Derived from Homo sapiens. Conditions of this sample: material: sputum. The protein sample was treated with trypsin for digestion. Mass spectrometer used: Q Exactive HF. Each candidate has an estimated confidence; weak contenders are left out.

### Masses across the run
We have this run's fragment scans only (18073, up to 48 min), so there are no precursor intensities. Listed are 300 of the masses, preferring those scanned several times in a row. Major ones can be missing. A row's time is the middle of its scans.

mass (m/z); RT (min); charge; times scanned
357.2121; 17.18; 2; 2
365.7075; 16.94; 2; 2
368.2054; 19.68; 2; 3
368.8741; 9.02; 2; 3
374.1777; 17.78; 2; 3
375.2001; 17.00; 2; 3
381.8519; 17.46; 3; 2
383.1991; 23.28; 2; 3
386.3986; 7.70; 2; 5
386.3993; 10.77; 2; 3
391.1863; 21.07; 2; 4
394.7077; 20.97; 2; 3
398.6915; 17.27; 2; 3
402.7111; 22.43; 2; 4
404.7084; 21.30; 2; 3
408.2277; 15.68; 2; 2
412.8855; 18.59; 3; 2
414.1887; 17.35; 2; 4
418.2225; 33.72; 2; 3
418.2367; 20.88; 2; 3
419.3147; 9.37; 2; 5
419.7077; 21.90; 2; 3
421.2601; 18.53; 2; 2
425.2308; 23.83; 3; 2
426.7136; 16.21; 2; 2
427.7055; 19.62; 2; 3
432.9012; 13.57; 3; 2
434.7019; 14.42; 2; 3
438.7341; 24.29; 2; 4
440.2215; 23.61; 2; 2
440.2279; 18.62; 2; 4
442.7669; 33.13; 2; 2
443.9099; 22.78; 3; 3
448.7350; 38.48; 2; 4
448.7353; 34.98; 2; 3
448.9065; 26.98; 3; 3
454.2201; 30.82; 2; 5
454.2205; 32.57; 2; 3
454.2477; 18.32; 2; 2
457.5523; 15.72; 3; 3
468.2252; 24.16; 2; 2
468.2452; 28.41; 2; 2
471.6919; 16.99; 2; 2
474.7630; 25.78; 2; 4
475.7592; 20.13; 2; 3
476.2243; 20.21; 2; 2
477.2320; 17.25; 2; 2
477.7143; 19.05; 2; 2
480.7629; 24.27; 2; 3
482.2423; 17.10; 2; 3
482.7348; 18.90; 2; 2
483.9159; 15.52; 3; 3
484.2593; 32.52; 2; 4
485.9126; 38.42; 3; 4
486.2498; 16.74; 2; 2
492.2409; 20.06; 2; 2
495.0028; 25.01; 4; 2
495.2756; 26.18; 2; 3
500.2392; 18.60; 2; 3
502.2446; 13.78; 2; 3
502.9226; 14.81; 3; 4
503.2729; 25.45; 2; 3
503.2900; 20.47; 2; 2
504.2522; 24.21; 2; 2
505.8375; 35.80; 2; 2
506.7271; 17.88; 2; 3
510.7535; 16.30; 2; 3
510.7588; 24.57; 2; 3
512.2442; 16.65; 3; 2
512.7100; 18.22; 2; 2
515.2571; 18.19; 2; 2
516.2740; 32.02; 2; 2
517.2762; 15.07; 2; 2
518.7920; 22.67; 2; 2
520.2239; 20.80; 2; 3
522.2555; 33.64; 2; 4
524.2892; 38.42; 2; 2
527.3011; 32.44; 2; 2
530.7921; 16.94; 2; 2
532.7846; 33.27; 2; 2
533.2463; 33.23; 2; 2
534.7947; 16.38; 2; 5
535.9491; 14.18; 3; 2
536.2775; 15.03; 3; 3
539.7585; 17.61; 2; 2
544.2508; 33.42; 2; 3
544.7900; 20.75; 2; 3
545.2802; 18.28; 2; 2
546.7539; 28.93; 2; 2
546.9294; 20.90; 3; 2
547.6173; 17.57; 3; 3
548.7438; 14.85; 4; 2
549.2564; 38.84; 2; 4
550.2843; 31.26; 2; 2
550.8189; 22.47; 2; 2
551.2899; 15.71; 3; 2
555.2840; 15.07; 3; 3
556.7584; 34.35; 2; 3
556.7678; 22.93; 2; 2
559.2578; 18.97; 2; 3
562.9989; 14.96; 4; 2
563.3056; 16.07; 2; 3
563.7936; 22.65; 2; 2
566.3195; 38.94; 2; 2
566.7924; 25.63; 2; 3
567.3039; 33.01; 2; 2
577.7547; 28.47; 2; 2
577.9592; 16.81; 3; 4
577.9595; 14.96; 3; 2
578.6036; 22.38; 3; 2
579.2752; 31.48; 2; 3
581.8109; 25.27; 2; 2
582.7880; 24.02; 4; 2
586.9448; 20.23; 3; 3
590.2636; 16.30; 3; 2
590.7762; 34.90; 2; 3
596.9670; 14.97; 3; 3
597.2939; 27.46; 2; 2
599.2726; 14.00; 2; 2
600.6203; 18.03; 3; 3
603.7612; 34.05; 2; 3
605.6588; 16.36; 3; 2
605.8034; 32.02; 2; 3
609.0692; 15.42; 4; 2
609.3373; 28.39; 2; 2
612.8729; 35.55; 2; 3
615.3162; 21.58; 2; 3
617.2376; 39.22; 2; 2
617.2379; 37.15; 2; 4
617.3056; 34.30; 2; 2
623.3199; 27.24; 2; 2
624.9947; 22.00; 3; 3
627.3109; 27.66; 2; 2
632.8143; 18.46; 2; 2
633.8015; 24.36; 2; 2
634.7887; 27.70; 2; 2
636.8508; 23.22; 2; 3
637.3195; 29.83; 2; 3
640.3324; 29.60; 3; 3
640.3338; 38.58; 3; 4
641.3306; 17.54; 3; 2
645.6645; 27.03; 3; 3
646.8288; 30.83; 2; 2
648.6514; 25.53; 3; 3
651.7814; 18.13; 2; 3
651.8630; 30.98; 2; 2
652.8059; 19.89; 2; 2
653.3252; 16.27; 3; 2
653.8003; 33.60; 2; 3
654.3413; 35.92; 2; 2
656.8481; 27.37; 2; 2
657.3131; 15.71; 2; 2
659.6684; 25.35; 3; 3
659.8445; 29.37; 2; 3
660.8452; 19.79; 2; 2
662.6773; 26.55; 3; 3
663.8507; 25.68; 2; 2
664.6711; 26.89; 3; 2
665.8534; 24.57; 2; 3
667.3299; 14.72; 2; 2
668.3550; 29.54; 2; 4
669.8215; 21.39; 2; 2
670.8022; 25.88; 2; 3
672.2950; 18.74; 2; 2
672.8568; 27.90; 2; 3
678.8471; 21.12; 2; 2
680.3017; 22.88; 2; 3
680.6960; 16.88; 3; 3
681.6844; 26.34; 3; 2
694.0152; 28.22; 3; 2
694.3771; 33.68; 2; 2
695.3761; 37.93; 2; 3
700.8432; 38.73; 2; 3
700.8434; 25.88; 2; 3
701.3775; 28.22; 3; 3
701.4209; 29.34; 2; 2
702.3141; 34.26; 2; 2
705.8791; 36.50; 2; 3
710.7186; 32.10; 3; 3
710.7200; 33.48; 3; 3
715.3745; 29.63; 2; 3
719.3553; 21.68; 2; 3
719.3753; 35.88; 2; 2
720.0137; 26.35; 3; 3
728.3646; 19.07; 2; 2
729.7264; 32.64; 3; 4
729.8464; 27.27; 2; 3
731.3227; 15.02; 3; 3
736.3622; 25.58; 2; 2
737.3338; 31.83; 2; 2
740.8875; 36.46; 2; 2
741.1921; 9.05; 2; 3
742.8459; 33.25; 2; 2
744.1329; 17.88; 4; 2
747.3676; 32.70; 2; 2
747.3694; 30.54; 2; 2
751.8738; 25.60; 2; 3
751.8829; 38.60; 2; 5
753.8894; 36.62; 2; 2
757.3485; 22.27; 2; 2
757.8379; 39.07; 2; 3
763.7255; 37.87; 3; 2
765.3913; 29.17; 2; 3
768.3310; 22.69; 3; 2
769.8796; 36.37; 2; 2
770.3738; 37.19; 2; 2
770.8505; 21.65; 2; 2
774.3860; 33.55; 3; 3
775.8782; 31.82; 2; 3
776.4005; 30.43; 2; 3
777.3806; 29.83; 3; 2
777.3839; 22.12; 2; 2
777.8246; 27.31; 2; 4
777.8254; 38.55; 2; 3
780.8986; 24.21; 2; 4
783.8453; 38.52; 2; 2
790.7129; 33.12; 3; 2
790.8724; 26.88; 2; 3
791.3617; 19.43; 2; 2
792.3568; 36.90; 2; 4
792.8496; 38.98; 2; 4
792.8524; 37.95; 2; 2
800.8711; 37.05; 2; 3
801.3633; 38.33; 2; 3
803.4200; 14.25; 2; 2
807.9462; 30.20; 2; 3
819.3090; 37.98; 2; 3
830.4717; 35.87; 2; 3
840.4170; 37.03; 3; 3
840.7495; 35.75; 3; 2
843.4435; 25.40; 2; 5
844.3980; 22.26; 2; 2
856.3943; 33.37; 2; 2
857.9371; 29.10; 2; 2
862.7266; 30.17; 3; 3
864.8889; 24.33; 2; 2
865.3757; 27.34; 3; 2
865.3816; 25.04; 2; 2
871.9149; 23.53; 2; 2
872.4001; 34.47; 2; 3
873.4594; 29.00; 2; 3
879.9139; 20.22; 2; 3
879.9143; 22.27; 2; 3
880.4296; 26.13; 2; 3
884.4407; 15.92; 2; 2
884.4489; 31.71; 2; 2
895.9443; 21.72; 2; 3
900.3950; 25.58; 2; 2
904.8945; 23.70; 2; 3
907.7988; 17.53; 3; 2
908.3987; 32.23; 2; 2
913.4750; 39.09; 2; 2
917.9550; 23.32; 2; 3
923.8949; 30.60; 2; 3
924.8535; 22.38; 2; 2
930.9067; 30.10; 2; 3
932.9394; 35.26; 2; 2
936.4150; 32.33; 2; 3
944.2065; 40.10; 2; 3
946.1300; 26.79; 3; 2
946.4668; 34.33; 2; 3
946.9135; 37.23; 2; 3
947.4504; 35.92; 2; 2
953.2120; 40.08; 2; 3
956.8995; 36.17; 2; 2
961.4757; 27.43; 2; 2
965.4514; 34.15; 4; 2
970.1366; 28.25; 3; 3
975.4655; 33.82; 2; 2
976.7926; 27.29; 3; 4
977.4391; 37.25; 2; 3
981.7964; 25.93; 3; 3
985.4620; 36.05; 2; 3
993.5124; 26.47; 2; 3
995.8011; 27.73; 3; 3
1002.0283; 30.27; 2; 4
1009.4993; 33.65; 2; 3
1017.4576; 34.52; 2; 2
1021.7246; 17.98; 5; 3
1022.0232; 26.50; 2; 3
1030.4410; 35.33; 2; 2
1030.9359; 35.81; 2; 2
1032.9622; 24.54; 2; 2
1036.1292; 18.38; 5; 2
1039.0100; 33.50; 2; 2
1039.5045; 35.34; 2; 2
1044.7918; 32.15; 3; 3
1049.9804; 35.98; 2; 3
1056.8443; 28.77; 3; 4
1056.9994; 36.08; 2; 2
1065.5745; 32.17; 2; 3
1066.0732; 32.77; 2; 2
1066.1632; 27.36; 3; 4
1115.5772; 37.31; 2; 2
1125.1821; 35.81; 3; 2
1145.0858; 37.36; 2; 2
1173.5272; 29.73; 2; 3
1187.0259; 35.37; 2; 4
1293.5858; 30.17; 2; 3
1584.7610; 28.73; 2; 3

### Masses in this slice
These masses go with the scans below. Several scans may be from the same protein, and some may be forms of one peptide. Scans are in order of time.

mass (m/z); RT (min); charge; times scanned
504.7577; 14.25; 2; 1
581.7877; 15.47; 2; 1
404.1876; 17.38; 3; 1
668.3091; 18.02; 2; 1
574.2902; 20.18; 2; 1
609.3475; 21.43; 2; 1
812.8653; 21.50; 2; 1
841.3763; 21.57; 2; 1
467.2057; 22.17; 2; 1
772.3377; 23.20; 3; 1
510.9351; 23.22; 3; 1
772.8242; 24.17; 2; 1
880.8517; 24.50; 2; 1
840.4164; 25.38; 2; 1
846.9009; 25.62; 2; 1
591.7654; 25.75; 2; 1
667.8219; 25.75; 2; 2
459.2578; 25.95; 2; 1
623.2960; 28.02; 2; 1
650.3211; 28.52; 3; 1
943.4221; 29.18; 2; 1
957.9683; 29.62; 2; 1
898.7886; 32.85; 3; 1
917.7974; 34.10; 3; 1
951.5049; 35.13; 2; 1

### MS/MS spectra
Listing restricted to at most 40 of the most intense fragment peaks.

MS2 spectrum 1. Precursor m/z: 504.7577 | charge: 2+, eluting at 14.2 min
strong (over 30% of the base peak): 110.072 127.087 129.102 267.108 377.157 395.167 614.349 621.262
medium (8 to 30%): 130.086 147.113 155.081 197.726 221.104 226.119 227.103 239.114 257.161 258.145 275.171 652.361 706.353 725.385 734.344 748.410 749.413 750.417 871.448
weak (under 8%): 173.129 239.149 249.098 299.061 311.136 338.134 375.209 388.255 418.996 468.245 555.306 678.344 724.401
Assignments:
m/z 110.072: immonium H
m/z 377.157: b3-H2O
m/z 395.167: b3
m/z 621.262: b5
m/z 129.102: y1-H2O
m/z 267.108: b2
m/z 614.349: y5
m/z 258.145: y2-NH3
m/z 130.086: y1-NH3
m/z 734.344: b6
m/z 147.113: y1
m/z 239.114: a2
m/z 227.103: internal-PE
m/z 725.385: y6-NH3
m/z 275.171: y2
m/z 871.448: y7
m/z 226.119: internal-QP
m/z 706.353: a6
m/z 257.161: y2-H2O
m/z 249.098: b2-H2O
m/z 468.245: internal-QPEL
m/z 724.401: y6-H2O
m/z 388.255: y3
m/z 311.136: b5^2
Sequence: HEQPELQK
Confidence: 0.99
Next best: n/a
Protein: Cystatin-SN (CST1, P01037) (or a close relative)

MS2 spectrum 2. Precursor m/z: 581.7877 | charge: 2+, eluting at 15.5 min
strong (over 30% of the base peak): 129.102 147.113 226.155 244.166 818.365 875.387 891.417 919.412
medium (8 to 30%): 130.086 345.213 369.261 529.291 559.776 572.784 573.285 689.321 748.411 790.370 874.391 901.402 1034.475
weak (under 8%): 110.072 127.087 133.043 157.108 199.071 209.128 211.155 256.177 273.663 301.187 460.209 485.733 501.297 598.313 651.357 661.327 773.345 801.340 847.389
Assignments:
m/z 244.166: y2
m/z 891.417: a7
m/z 818.365: b6
m/z 919.412: b7
m/z 129.102: y1-H2O
m/z 147.113: y1
m/z 226.155: y2-H2O
m/z 790.370: a6
m/z 529.291: b4
m/z 573.285: parent-H2O^2 M+1
m/z 572.784: parent-H2O^2
m/z 901.402: b7-H2O
m/z 369.261: b3
m/z 689.321: b5
m/z 130.086: y1-NH3
m/z 345.213: y3
m/z 256.177: b2
m/z 801.340: b6-NH3
m/z 133.043: immonium C(cam)
m/z 661.327: a5
m/z 460.209: b7^2
m/z 501.297: a4
Sequence: RVLC(+57.02)C(+57.02)ETPK
Confidence: 0.99
Next best: n/a
Protein: Mucin-5AC (MUC5AC, P98088)

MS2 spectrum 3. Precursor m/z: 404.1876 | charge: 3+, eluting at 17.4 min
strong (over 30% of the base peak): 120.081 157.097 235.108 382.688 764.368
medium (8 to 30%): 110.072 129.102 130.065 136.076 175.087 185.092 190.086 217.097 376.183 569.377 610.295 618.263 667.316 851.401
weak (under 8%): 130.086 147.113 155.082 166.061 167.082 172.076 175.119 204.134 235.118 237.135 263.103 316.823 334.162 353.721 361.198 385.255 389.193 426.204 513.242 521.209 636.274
Assignments:
m/z 235.108: a2
m/z 120.081: immonium F
m/z 157.097: internal-PS-CO
m/z 764.368: y8
m/z 382.688: y8^2
m/z 667.316: y7
m/z 185.092: internal-PS
m/z 610.295: y6
m/z 110.072: immonium H
m/z 376.183: y4
m/z 129.102: y1-H2O
m/z 851.401: y9
m/z 513.242: y5
m/z 147.113: y1
m/z 130.086: y1-NH3
m/z 426.204: y9^2
m/z 155.082: internal-PG
m/z 389.193: internal-PGPH
m/z 334.162: y7^2
m/z 263.103: b2
m/z 316.823: y10^3
m/z 235.118: internal-PH
m/z 167.082: internal-PS-H2O
Sequence: DFPSPGPHGGDK
Confidence: 0.99
Next best: n/a
Protein: Mucin-5AC (MUC5AC, P98088)

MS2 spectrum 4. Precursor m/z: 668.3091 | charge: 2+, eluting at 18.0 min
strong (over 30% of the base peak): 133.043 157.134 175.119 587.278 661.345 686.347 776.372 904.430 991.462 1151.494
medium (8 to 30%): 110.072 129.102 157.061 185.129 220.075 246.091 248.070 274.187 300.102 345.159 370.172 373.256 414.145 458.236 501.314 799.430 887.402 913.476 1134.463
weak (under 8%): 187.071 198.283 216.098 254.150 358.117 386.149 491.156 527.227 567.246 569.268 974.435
Assignments:
m/z 991.462: y8
m/z 133.043: immonium C(cam)
m/z 157.134: a2
m/z 776.372: y6
m/z 661.345: y5
m/z 1151.494: y9
m/z 175.119: y1
m/z 904.430: y7
m/z 274.187: y2
m/z 185.129: b2
m/z 345.159: b3
m/z 373.256: y3
m/z 501.314: y4
m/z 1134.463: y9-NH3
m/z 887.402: y7-NH3
m/z 248.070: internal-C(+57.02)S
m/z 220.075: internal-C(+57.02)S-CO
m/z 974.435: y8-NH3
m/z 216.098: internal-SQ
m/z 567.246: y9-H2O^2
m/z 491.156: internal-C(+57.02)SQD
Sequence: ALC(+57.02)SQDC(+57.02)QVVR
Confidence: 0.99
Next best: n/a
Protein: Mucin-5AC (MUC5AC, P98088)

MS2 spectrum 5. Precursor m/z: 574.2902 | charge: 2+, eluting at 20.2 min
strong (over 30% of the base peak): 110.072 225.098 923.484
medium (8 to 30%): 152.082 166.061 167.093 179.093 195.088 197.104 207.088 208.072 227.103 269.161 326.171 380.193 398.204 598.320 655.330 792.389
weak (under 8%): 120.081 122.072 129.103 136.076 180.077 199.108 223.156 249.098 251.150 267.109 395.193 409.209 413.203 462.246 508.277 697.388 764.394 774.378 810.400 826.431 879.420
Assignments:
m/z 225.098: b2
m/z 110.072: immonium H
m/z 923.484: y8
m/z 269.161: y2
m/z 197.104: a2
m/z 227.103: internal-PE
m/z 326.171: internal-PEV
m/z 398.204: y3
m/z 655.330: internal-PEVSIE
m/z 207.088: b2-H2O
m/z 598.320: y5
m/z 380.193: y3-H2O
m/z 697.388: y6
m/z 413.203: internal-PEVS
m/z 267.109: internal-EH
m/z 251.150: y2-H2O
m/z 249.098: internal-EH-H2O
m/z 199.108: internal-PE-CO
m/z 879.420: b8
m/z 462.246: y8^2
m/z 826.431: y7
Sequence: SHPEVSIEHL
Confidence: 0.99
Next best: n/a
Protein: Mucin-5AC (MUC5AC, P98088)

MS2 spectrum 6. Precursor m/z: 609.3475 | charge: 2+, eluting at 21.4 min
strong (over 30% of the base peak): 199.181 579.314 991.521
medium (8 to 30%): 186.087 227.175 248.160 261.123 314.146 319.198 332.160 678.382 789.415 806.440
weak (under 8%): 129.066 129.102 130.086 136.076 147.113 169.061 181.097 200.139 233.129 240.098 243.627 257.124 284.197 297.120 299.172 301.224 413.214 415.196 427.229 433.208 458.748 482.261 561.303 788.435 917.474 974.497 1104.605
Assignments:
m/z 579.314: y5
m/z 199.181: a2
m/z 991.521: y9
m/z 227.175: b2
m/z 678.382: y6
m/z 314.146: internal-GQQ
m/z 319.198: y3
m/z 332.160: internal-PYA
m/z 806.440: y7
m/z 186.087: internal-GQ
m/z 248.160: y2
m/z 789.415: y7-NH3
m/z 261.123: internal-PY
m/z 433.208: internal-PYAT
m/z 561.303: y5-H2O
m/z 129.102: y1-H2O
m/z 147.113: y1
m/z 413.214: internal-GQQV
m/z 458.748: y8-H2O^2
m/z 299.172: internal-LGQ
m/z 233.129: internal-PY-CO
m/z 482.261: y4
m/z 974.497: y9-NH3
m/z 1104.605: y10
m/z 130.086: y1-NH3
m/z 917.474: y8-NH3
m/z 284.197: b3
m/z 788.435: y7-H2O
m/z 427.229: internal-LGQQ
m/z 257.124: internal-QQ
m/z 136.076: immonium Y
Sequence: ILGQQVPYATK
Confidence: 0.99
Next best: n/a
Protein: Chitinase-3-like protein 1 (CHI3L1, P36222)

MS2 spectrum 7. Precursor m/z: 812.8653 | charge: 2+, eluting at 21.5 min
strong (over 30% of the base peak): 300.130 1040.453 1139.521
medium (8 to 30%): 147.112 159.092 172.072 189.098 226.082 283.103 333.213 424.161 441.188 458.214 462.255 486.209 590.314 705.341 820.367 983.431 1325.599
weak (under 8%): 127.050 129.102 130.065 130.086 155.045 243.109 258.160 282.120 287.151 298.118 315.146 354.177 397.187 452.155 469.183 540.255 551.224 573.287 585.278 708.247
Assignments:
m/z 1040.453: y9
m/z 300.130: b3
m/z 1139.521: y10
m/z 172.072: b2
m/z 283.103: b3-NH3
m/z 486.209: b4
m/z 820.367: y7
m/z 705.341: y6
m/z 333.213: y3
m/z 1325.599: y11
m/z 590.314: y5
m/z 159.092: immonium W
m/z 983.431: y8
m/z 462.255: y4
m/z 458.214: a4
m/z 147.112: y1
m/z 469.183: b4-NH3
m/z 287.151: internal-QW-CO
m/z 315.146: internal-QW
m/z 585.278: b5
m/z 130.086: y1-NH3
m/z 243.109: internal-NQ
m/z 573.287: y5-NH3
m/z 129.102: y1-H2O
m/z 155.045: b2-NH3
m/z 282.120: b3-H2O
Sequence: GNQWVGYDDQESVK
Confidence: 0.99
Next best: n/a
Protein: Chitinase-3-like protein 1 (CHI3L1, P36222)

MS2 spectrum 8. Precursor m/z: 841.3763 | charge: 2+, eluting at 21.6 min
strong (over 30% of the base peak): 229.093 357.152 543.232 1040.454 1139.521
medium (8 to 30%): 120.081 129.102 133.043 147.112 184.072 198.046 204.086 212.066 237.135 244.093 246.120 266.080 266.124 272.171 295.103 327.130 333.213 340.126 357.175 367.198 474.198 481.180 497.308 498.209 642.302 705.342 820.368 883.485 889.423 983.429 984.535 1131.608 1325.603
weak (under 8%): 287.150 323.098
Against scan 7, this peptide measures about 57.02 Da heavier. Recurring here: scan 7's y1, y3, y6, y7, y8, y9, y10 and y11. Moved by the same mass: scan 7's b2 to 229.093, b3 to 357.152, b4 to 543.232, b5 to 642.302.
Assignments:
m/z 1040.454: y9
m/z 357.152: b3
m/z 1139.521: y10
m/z 229.093: b2
m/z 543.232: b4
m/z 340.126: b3-NH3
m/z 820.368: y7
m/z 244.093: internal-DQ
m/z 129.102: y1-H2O
m/z 705.342: y6
m/z 1325.603: y11
m/z 333.213: y3
m/z 983.429: y8
m/z 642.302: b5
m/z 147.112: y1
m/z 212.066: b2-NH3
Sequence: (+57.02)-GNQWVGYDDQESVK
Confidence: 0.70
Next best: n/a
Protein: Chitinase-3-like protein 1 (CHI3L1, P36222), if the peptide is right

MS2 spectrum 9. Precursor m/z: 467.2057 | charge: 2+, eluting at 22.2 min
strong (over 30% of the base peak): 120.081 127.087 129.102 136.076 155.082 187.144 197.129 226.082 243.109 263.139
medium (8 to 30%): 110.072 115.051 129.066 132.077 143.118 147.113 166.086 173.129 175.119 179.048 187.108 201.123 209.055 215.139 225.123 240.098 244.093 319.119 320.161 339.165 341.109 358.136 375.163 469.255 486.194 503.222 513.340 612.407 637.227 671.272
Assignments:
m/z 263.139: y2
m/z 120.081: immonium F
m/z 243.109: b2
m/z 226.082: b2-NH3
m/z 486.194: b4
m/z 341.109: b3-NH3
m/z 320.161: y3
m/z 358.136: b3
m/z 166.086: y1
m/z 671.272: b6
Sequence: NQDQQGPF
Confidence: 0.99
Next best: n/a
Protein: Mucin-5AC (MUC5AC, P98088)

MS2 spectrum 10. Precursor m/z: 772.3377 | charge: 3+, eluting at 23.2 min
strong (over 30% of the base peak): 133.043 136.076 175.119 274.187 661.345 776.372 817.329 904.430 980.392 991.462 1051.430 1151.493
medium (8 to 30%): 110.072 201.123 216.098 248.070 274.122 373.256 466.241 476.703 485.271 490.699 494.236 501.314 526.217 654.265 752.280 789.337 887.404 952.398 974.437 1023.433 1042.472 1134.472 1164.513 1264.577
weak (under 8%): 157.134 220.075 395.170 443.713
Against scan 4, this peptide measures about 979.39 Da heavier. The peaks in common include scan 4's y2, y3, y4, y5, y6, y7, y8 and y9. Moved by the same mass: that scan's b2 to 1164.513 (b10 here).
Assignments:
m/z 991.462: y8
m/z 1051.430: b9
m/z 776.372: y6
m/z 661.345: y5
m/z 1151.493: y9
m/z 175.119: y1
m/z 980.392: b8
m/z 133.043: immonium C(cam)
m/z 817.329: b7
m/z 904.430: y7
m/z 136.076: immonium Y
m/z 274.187: y2
m/z 1164.513: b10
m/z 654.265: b6
m/z 201.123: a2
m/z 494.236: b5
m/z 887.404: y7-NH3
m/z 373.256: y3
m/z 501.314: y4
m/z 952.398: a8
m/z 974.437: y8-NH3
m/z 1134.472: y9-NH3
m/z 466.241: a5
m/z 526.217: b9^2
m/z 1023.433: a9
m/z 1264.577: y10
m/z 789.337: a7
m/z 490.699: b8^2
m/z 248.070: internal-C(+57.02)S
m/z 274.122: internal-LC(+57.02)
m/z 110.072: immonium H
m/z 216.098: internal-SQ
m/z 443.713: y7-H2O^2
m/z 220.075: internal-C(+57.02)S-CO
Sequence: DLAGHC(+57.02)YYALC(+57.02)SQDC(+57.02)QVVR
Confidence: 0.99
Next best: n/a
Protein: Mucin-5AC (MUC5AC, P98088)

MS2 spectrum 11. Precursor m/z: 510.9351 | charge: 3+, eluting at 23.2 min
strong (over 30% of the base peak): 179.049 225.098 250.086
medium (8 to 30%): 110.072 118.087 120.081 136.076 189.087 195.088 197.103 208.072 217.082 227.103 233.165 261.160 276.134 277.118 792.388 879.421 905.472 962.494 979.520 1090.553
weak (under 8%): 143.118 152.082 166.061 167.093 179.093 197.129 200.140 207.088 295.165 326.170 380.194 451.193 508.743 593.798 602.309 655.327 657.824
Assignments:
m/z 225.098: b2
m/z 118.087: y1
m/z 110.072: immonium H
m/z 197.103: a2
m/z 879.421: b8
m/z 508.743: b9^2
m/z 655.327: internal-PEVSIE
m/z 207.088: b2-H2O
m/z 657.824: b12^2
m/z 326.170: internal-PEV
m/z 593.798: b11^2
m/z 451.193: b4
m/z 380.194: internal-IEH
Sequence: SHPEVSIEHLGQVV
Confidence: 0.99
Next best: n/a
Protein: Mucin-5AC (MUC5AC, P98088)

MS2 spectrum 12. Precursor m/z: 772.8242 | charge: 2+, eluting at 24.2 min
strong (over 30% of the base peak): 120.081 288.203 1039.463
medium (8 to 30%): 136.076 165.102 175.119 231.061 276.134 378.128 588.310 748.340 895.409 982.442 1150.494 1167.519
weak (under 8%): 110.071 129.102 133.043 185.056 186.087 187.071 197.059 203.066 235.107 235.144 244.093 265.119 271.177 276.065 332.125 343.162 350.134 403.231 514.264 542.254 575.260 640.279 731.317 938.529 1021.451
Assignments:
m/z 120.081: immonium F
m/z 1039.463: y9
m/z 288.203: y2
m/z 895.409: y7
m/z 982.442: y8
m/z 748.340: y6
m/z 588.310: y5
m/z 231.061: b2
m/z 276.134: internal-FQ
m/z 175.119: y1
m/z 1150.494: y10-NH3
m/z 378.128: b3
m/z 1167.519: y10
m/z 403.231: y3
m/z 203.066: a2
m/z 133.043: immonium C(cam)
m/z 186.087: internal-QG
m/z 1021.451: y9-H2O
m/z 244.093: internal-QD
m/z 271.177: y2-NH3
m/z 514.264: y4-NH3
m/z 350.134: a3
m/z 731.317: y6-NH3
m/z 235.107: internal-SF
m/z 575.260: y10-H2O^2
Sequence: DDFQGSFC(+57.02)GQDLR
Confidence: 0.99
Next best: n/a
Protein: Chitinase-3-like protein 1 (CHI3L1, P36222)

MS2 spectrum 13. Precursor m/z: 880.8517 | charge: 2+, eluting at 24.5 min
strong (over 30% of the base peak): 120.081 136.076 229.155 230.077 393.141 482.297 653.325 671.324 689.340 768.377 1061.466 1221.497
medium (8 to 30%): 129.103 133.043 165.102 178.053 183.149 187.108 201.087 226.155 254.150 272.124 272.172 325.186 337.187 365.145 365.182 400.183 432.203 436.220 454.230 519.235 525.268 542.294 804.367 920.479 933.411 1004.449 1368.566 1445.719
Assignments:
m/z 230.077: b2
m/z 1061.466: y10
m/z 689.340: y6
m/z 671.324: y6-H2O
m/z 1221.497: y11
m/z 393.141: b3
m/z 136.076: immonium Y
m/z 120.081: immonium F
m/z 804.367: y7
m/z 1368.566: y12
m/z 933.411: y8
m/z 201.087: internal-AE
m/z 272.172: y2
m/z 519.235: y4
m/z 432.203: y3
m/z 365.145: a3
m/z 1004.449: y9
m/z 133.043: immonium C(cam)
Sequence: DNYFC(+57.02)GAEDGLSC(+57.02)PR
Confidence: 0.99
Next best: n/a
Protein: Mucin-5AC (MUC5AC, P98088)

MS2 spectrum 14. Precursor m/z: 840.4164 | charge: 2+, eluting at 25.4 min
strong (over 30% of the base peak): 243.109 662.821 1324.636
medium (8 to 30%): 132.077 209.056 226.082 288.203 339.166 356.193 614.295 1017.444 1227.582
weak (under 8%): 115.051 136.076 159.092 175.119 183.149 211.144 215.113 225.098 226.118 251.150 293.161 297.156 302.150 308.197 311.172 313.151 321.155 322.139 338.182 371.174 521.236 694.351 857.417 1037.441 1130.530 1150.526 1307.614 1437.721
Assignments:
m/z 1324.636: y10
m/z 243.109: b2
m/z 662.821: y10^2
m/z 226.082: b2-NH3
m/z 356.193: b3
m/z 1227.582: y9
m/z 1017.444: y7
m/z 288.203: y2
m/z 614.295: y9^2
m/z 339.166: b3-NH3
m/z 1437.721: y11
m/z 183.149: internal-LP-CO
m/z 1307.614: y10-NH3
m/z 857.417: y6
m/z 175.119: y1
m/z 1130.530: y8
m/z 308.197: internal-LPP
m/z 211.144: internal-LP
m/z 338.182: b3-H2O
m/z 215.113: a2
m/z 694.351: y5
m/z 225.098: b2-H2O
m/z 136.076: immonium Y
m/z 371.174: internal-PIC(+57.02)
Sequence: NQLPPIC(+57.02)YNYEIR
Confidence: 0.99
Next best: n/a
Protein: Mucin-5AC (MUC5AC, P98088)

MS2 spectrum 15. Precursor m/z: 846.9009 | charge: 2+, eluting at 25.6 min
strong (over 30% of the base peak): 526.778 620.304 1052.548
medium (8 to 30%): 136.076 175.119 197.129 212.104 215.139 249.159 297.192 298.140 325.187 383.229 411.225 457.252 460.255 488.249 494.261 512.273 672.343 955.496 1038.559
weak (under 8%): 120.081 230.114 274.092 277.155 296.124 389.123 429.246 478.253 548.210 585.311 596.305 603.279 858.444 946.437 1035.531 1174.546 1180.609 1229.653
Assignments:
m/z 136.076: immonium Y
m/z 175.119: y1
m/z 1174.546: y9
m/z 946.437: y7
Sequence: GIYNADLNDEWVQR
Confidence: 0.60
Next best: n/a
Protein: Cystatin-SN (CST1, P01037), if the peptide is right

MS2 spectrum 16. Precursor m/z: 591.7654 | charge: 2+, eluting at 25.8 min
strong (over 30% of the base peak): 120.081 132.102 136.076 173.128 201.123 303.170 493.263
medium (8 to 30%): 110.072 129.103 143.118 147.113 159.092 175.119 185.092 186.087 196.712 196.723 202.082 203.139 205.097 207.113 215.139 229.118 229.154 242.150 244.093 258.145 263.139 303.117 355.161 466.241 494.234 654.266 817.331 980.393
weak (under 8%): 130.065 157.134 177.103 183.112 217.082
Against scan 10, the neutral mass is about 1132.48 Da lighter. The peaks in common include scan 10's b5, b6, b7 and b8. Shifted by that mass: scan 10's y10 to 132.102 (y1 here).
Assignments:
m/z 201.123: a2
m/z 136.076: immonium Y
m/z 132.102: y1
m/z 229.118: b2
m/z 817.331: b7
m/z 203.139: y2
m/z 110.072: immonium H
m/z 654.266: b6
m/z 980.393: b8
m/z 494.234: b5
m/z 466.241: a5
m/z 242.150: internal-LAG
Sequence: DLAGHC(+57.02)YYAL
Confidence: 0.99
Next best: n/a
Protein: Mucin-5AC (MUC5AC, P98088)

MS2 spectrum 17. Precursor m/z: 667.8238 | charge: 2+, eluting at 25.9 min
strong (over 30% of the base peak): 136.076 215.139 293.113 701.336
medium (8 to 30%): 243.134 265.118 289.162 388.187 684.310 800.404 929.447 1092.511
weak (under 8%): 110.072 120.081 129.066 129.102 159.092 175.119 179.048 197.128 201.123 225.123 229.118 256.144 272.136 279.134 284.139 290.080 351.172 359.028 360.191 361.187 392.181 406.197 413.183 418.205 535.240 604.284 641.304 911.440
Assignments:
m/z 701.336: y5
m/z 136.076: immonium Y
m/z 215.139: a2
m/z 293.113: internal-YE
m/z 1092.511: y8
m/z 800.404: y6
m/z 243.134: b2
m/z 929.447: y7
m/z 289.162: y2
m/z 388.187: b3-H2O
m/z 265.118: internal-YE-CO
m/z 684.310: y5-NH3
m/z 175.119: y1
m/z 197.128: internal-VP
m/z 159.092: immonium W
m/z 351.172: y5^2
m/z 406.197: b3
m/z 284.139: internal-PW
m/z 604.284: y4
m/z 535.240: b4
m/z 272.136: y2-NH3
m/z 225.123: b2-H2O
m/z 392.181: internal-YEV
m/z 418.205: y3
m/z 413.183: internal-PWE
m/z 201.123: internal-EV-CO
m/z 229.118: internal-EV
m/z 911.440: y7-H2O
m/z 256.144: internal-PW-CO
Sequence: EIYEVPWENR
Confidence: 0.99
Next best: n/a
Protein: Cystatin-SN (CST1, P01037)

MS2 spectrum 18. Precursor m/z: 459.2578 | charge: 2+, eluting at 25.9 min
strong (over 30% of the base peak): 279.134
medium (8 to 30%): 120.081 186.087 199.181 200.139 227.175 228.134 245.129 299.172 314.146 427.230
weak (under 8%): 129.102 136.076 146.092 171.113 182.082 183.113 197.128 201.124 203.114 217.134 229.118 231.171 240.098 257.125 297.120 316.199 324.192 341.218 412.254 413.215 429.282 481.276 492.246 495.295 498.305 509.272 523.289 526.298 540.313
Relative to scan 6, the neutral mass is about 300.18 Da lighter. Recurring here: scan 6's b2. Moved by the same mass: that scan's y4 to 182.082 (y1 here), y5 to 279.134 (y2 here).
Assignments:
m/z 279.134: y2
m/z 314.146: internal-GQQ
m/z 199.181: a2
m/z 299.172: internal-LGQ
m/z 227.175: b2
m/z 427.230: internal-LGQQ
m/z 540.313: b5
m/z 413.215: internal-GQQV
m/z 412.254: b4
m/z 182.082: y1
m/z 136.076: immonium Y
m/z 523.289: b5-NH3
Sequence: ILGQQVPY
Confidence: 0.98
Next best: n/a
Protein: Chitinase-3-like protein 1 (CHI3L1, P36222)

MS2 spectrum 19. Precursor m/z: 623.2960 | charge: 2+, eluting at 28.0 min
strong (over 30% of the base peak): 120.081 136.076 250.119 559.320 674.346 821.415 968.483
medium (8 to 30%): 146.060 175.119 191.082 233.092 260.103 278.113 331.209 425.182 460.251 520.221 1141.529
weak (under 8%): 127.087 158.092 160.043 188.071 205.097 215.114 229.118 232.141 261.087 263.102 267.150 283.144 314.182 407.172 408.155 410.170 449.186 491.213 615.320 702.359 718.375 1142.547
Assignments:
m/z 250.119: a2
m/z 968.483: y8
m/z 821.415: y7
m/z 136.076: immonium Y
m/z 120.081: immonium F
m/z 559.320: y5
m/z 674.346: y6
m/z 425.182: b3
m/z 278.113: b2
m/z 331.209: y3
m/z 460.251: y4
m/z 260.103: b2-H2O
m/z 175.119: y1
m/z 232.141: y2
m/z 261.087: b2-NH3
m/z 410.170: internal-FFD
m/z 229.118: internal-VE
m/z 407.172: b3-H2O
m/z 263.102: internal-FD
m/z 215.114: y2-NH3
m/z 408.155: b3-NH3
m/z 158.092: y1-NH3
m/z 314.182: y3-NH3
m/z 491.213: internal-FDVE
Sequence: NYFFDVEVGR
Confidence: 0.99
Next best: n/a
Protein: Cystatin-SN (CST1, P01037) (or a close relative)

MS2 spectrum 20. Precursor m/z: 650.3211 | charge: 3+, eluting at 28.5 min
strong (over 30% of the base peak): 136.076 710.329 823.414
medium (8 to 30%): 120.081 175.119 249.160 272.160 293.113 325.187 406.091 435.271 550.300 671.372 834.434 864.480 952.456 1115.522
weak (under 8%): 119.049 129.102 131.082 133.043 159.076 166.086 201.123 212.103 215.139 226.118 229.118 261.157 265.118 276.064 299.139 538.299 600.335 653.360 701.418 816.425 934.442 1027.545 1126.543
Assignments:
m/z 136.076: immonium Y
m/z 710.329: y5
m/z 823.414: y6
m/z 120.081: immonium F
m/z 952.456: y7
m/z 671.372: b7
m/z 435.271: y3
m/z 834.434: b8
m/z 175.119: y1
m/z 550.300: y4
m/z 293.113: internal-YE
m/z 1115.522: y8
m/z 272.160: internal-GTL
m/z 159.076: internal-GT
m/z 261.157: internal-FL
m/z 600.335: b6
m/z 1126.543: b10
m/z 265.118: internal-YE-CO
m/z 653.360: b7-H2O
m/z 934.442: y7-H2O
m/z 133.043: immonium C(cam)
m/z 215.139: internal-TL
m/z 131.082: internal-GT-CO
m/z 816.425: b8-H2O
m/z 276.064: internal-C(+57.02)D
Sequence: KEAGTLAYYEIC(+57.02)DFLR
Confidence: 0.99
Next best: n/a
Protein: Chitinase-3-like protein 1 (CHI3L1, P36222)

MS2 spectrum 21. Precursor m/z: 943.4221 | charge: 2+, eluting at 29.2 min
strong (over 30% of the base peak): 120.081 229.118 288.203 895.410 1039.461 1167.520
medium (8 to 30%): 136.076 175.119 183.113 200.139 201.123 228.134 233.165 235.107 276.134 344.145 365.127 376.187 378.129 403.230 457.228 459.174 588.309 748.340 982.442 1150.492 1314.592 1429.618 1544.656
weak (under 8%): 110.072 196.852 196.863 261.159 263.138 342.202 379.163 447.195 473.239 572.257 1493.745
Against scan 12, this peptide measures about 341.20 Da heavier. Shared peaks include that scan's y2, y3, y5, y6, y7, y8, y9 and y10. Moved by the same mass: scan 12's b2 to 572.257 (b5 here).
Assignments:
m/z 1039.461: y9
m/z 288.203: y2
m/z 120.081: immonium F
m/z 229.118: b2
m/z 1167.520: y10
m/z 895.410: y7
m/z 344.145: internal-DLD
m/z 201.123: a2
m/z 588.309: y5
m/z 1314.592: y11
m/z 748.340: y6
m/z 1150.492: y10-NH3
m/z 982.442: y8
m/z 175.119: y1
m/z 459.174: internal-DLDD
m/z 1429.618: y12
m/z 378.129: internal-DDF
m/z 403.230: y3
m/z 365.127: internal-FC(+57.02)G
m/z 235.107: internal-SF
m/z 457.228: b4
m/z 276.134: internal-FQ
m/z 1544.656: y13
m/z 572.257: b5
m/z 342.202: b3
Sequence: LDLDDFQGSFC(+57.02)GQDLR
Confidence: 0.99
Next best: n/a
Protein: Chitinase-3-like protein 1 (CHI3L1, P36222)

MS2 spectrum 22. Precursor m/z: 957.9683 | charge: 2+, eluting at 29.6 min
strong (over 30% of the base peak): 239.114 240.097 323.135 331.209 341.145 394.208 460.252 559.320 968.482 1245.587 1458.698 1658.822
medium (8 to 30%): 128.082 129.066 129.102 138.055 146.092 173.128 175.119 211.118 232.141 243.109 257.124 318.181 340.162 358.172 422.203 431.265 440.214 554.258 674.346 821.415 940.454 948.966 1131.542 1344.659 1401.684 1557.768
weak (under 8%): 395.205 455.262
Compared with scan 19, this peptide measures about 669.34 Da heavier. Shared peaks include that scan's y1, y2, y3, y4, y5, y6, y7 and y8.
Assignments:
m/z 1458.698: y13
m/z 559.320: y5
m/z 1245.587: y10
m/z 968.482: y8
m/z 240.097: b2-NH3
m/z 341.145: b3-NH3
m/z 1658.822: y15
m/z 331.209: y3
m/z 239.114: b2-H2O
m/z 460.252: y4
m/z 1401.684: y12
m/z 821.415: y7
m/z 948.966: parent-H2O^2
m/z 1131.542: y9
m/z 1557.768: y14
m/z 232.141: y2
m/z 340.162: b3-H2O
m/z 257.124: b2
m/z 674.346: y6
m/z 440.214: b4-NH3
m/z 358.172: b3
m/z 175.119: y1
m/z 1344.659: y11
m/z 554.258: b6-NH3
Sequence: QQTVGGVNYFFDVEVGR
Confidence: 0.99
Next best: n/a
Protein: Cystatin-SN (CST1, P01037)

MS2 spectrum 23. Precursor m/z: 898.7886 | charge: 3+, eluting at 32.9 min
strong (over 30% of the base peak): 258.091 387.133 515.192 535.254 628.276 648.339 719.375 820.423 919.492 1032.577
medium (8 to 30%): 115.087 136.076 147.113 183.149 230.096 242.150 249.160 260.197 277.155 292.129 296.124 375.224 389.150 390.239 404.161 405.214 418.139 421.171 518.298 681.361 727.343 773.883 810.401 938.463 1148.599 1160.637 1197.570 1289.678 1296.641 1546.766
Assignments:
m/z 820.423: y7
m/z 515.192: internal-PC(+57.02)EQ
m/z 919.492: y8
m/z 258.091: internal-PC(+57.02)
m/z 387.133: internal-PC(+57.02)E
m/z 535.254: y4
m/z 719.375: y6
m/z 628.276: internal-PC(+57.02)EQL
m/z 648.339: y5
m/z 1032.577: y9
m/z 773.883: y13^2
m/z 277.155: b2
m/z 1148.599: b9
m/z 938.463: b7
m/z 249.160: a2
m/z 1546.766: y13
m/z 230.096: internal-PC(+57.02)-CO
m/z 260.197: y2
m/z 292.129: internal-QY
m/z 136.076: immonium Y
m/z 518.298: b4
m/z 242.150: internal-LQ
m/z 147.113: y1
m/z 389.150: internal-LC(+57.02)D
m/z 681.361: b5
m/z 727.343: internal-PC(+57.02)EQLV
m/z 1289.678: y11
m/z 390.239: b3
m/z 418.139: internal-C(+57.02)EQ
m/z 375.224: y3
m/z 1160.637: y10
m/z 405.214: internal-LQY
m/z 421.171: internal-YQE
Sequence: YLLQYQEPIPC(+57.02)EQLVTALC(+57.02)DIK
Confidence: 0.99
Next best: n/a
Protein: Proteasome subunit alpha type-4 (PSMA4, P25789)

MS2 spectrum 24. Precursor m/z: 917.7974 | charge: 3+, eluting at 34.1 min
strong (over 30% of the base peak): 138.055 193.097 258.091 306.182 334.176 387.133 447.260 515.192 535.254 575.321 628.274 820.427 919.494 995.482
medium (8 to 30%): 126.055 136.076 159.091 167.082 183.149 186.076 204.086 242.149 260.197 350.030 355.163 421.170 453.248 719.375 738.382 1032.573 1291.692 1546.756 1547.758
Compared with scan 23, this peptide measures about 57.03 Da heavier. Recurring here: that scan's y2, y4, y6, y7, y8, y9 and y13. Moved by the same mass: that scan's b2 to 334.176, b3 to 447.260, b4 to 575.321, b5 to 738.382, b7 to 995.482.
Assignments:
m/z 820.427: y7
m/z 575.321: b4
m/z 334.176: b2
m/z 306.182: a2
m/z 387.133: internal-PC(+57.02)E
m/z 258.091: internal-PC(+57.02)
m/z 515.192: internal-PC(+57.02)EQ
m/z 919.494: y8
m/z 447.260: b3
m/z 995.482: b7
m/z 628.274: internal-PC(+57.02)EQL
m/z 535.254: y4
m/z 193.097: a1
m/z 136.076: immonium Y
m/z 1547.758: y13 M+1
m/z 1032.573: y9
m/z 1546.756: y13
m/z 421.170: internal-YQE
m/z 355.163: internal-QEP
m/z 242.149: internal-LQ
m/z 738.382: b5
m/z 719.375: y6
m/z 260.197: y2
Sequence: (+57.02)-YLLQYQEPIPC(+57.02)EQLVTALC(+57.02)DIK
Confidence: 0.75
Next best: n/a
Protein: Proteasome subunit alpha type-4 (PSMA4, P25789), if the peptide is right

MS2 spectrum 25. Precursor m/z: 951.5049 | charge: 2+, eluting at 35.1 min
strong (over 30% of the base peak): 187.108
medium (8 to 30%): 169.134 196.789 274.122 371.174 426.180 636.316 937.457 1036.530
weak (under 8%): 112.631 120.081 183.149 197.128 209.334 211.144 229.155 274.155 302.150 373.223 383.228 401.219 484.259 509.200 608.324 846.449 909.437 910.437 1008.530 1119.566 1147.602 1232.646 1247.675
Assignments:
m/z 187.108: y2
m/z 636.316: internal-PLPPAC(+57.02)
m/z 169.134: internal-VP-CO
m/z 371.174: b3
m/z 274.122: b2
m/z 426.180: internal-PPAC(+57.02)
m/z 1119.566: b10
m/z 120.081: immonium F
m/z 197.128: internal-VP
m/z 302.150: internal-PGF
m/z 183.149: internal-PL-CO
m/z 484.259: b4
m/z 383.228: y4
m/z 909.437: b8
m/z 401.219: internal-PGFV
m/z 211.144: internal-PL
Sequence: LC(+57.02)PLPPAC(+57.02)PLPGFVPVPA
Confidence: 0.90
Next best: n/a
Protein: Mucin-5AC (MUC5AC, P98088)

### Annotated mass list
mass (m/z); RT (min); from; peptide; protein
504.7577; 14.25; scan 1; HEQPELQK; CST1 (or a close relative)
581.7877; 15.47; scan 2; RVLC(+57.02)C(+57.02)ETPK; MUC5AC
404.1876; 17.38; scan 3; DFPSPGPHGGDK; MUC5AC
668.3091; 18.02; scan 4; ALC(+57.02)SQDC(+57.02)QVVR; MUC5AC
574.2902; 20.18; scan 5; SHPEVSIEHL; MUC5AC
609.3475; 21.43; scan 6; ILGQQVPYATK; CHI3L1
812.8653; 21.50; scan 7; GNQWVGYDDQESVK; CHI3L1
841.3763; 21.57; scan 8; (+57.02)-GNQWVGYDDQESVK (uncertain); CHI3L1, if the peptide is right
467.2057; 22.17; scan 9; NQDQQGPF; MUC5AC
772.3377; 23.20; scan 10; DLAGHC(+57.02)YYALC(+57.02)SQDC(+57.02)QVVR; MUC5AC
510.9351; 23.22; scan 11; SHPEVSIEHLGQVV; MUC5AC
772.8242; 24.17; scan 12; DDFQGSFC(+57.02)GQDLR; CHI3L1
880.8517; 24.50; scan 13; DNYFC(+57.02)GAEDGLSC(+57.02)PR; MUC5AC
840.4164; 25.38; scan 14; NQLPPIC(+57.02)YNYEIR; MUC5AC
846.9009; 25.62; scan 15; GIYNADLNDEWVQR (uncertain); CST1, if the peptide is right
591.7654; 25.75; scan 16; DLAGHC(+57.02)YYAL; MUC5AC
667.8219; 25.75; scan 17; EIYEVPWENR; CST1
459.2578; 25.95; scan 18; ILGQQVPY; CHI3L1
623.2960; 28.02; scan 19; NYFFDVEVGR; CST1 (or a close relative)
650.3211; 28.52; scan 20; KEAGTLAYYEIC(+57.02)DFLR; CHI3L1
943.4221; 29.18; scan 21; LDLDDFQGSFC(+57.02)GQDLR; CHI3L1
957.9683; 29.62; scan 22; QQTVGGVNYFFDVEVGR; CST1
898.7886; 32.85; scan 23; YLLQYQEPIPC(+57.02)EQLVTALC(+57.02)DIK; PSMA4
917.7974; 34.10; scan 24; (+57.02)-YLLQYQEPIPC(+57.02)EQLVTALC(+57.02)DIK (uncertain); PSMA4, if the peptide is right
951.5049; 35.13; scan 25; LC(+57.02)PLPPAC(+57.02)PLPGFVPVPA; MUC5AC

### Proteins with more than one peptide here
- Scans 1, 17, 19 and 22: 4 peptides of Cystatin-SN (CST1, P01037). These scans cover residues 75-91, 107-114 and 121-130 of its 141 residues. 2 of the peptides could also come from a close relative. Scan 15 may belong here too.
- Scans 2, 3, 4, 5, 9, 10, 11, 13, 14, 16 and 25: 11 peptides of Mucin-5AC (MUC5AC, P98088). These scans cover residues 1655-1667, 1756-1767, 1796-1809, 1821-1828, 2210-2218, 4802-4820, 4963-4977 and 5314-5331 of its 5654 residues.
- Scans 6, 7, 12, 18, 20 and 21: 6 peptides of Chitinase-3-like protein 1 (CHI3L1, P36222). These scans cover residues 289-304, 311-335 and 354-369 of its 383 residues. Scan 8 may belong here too.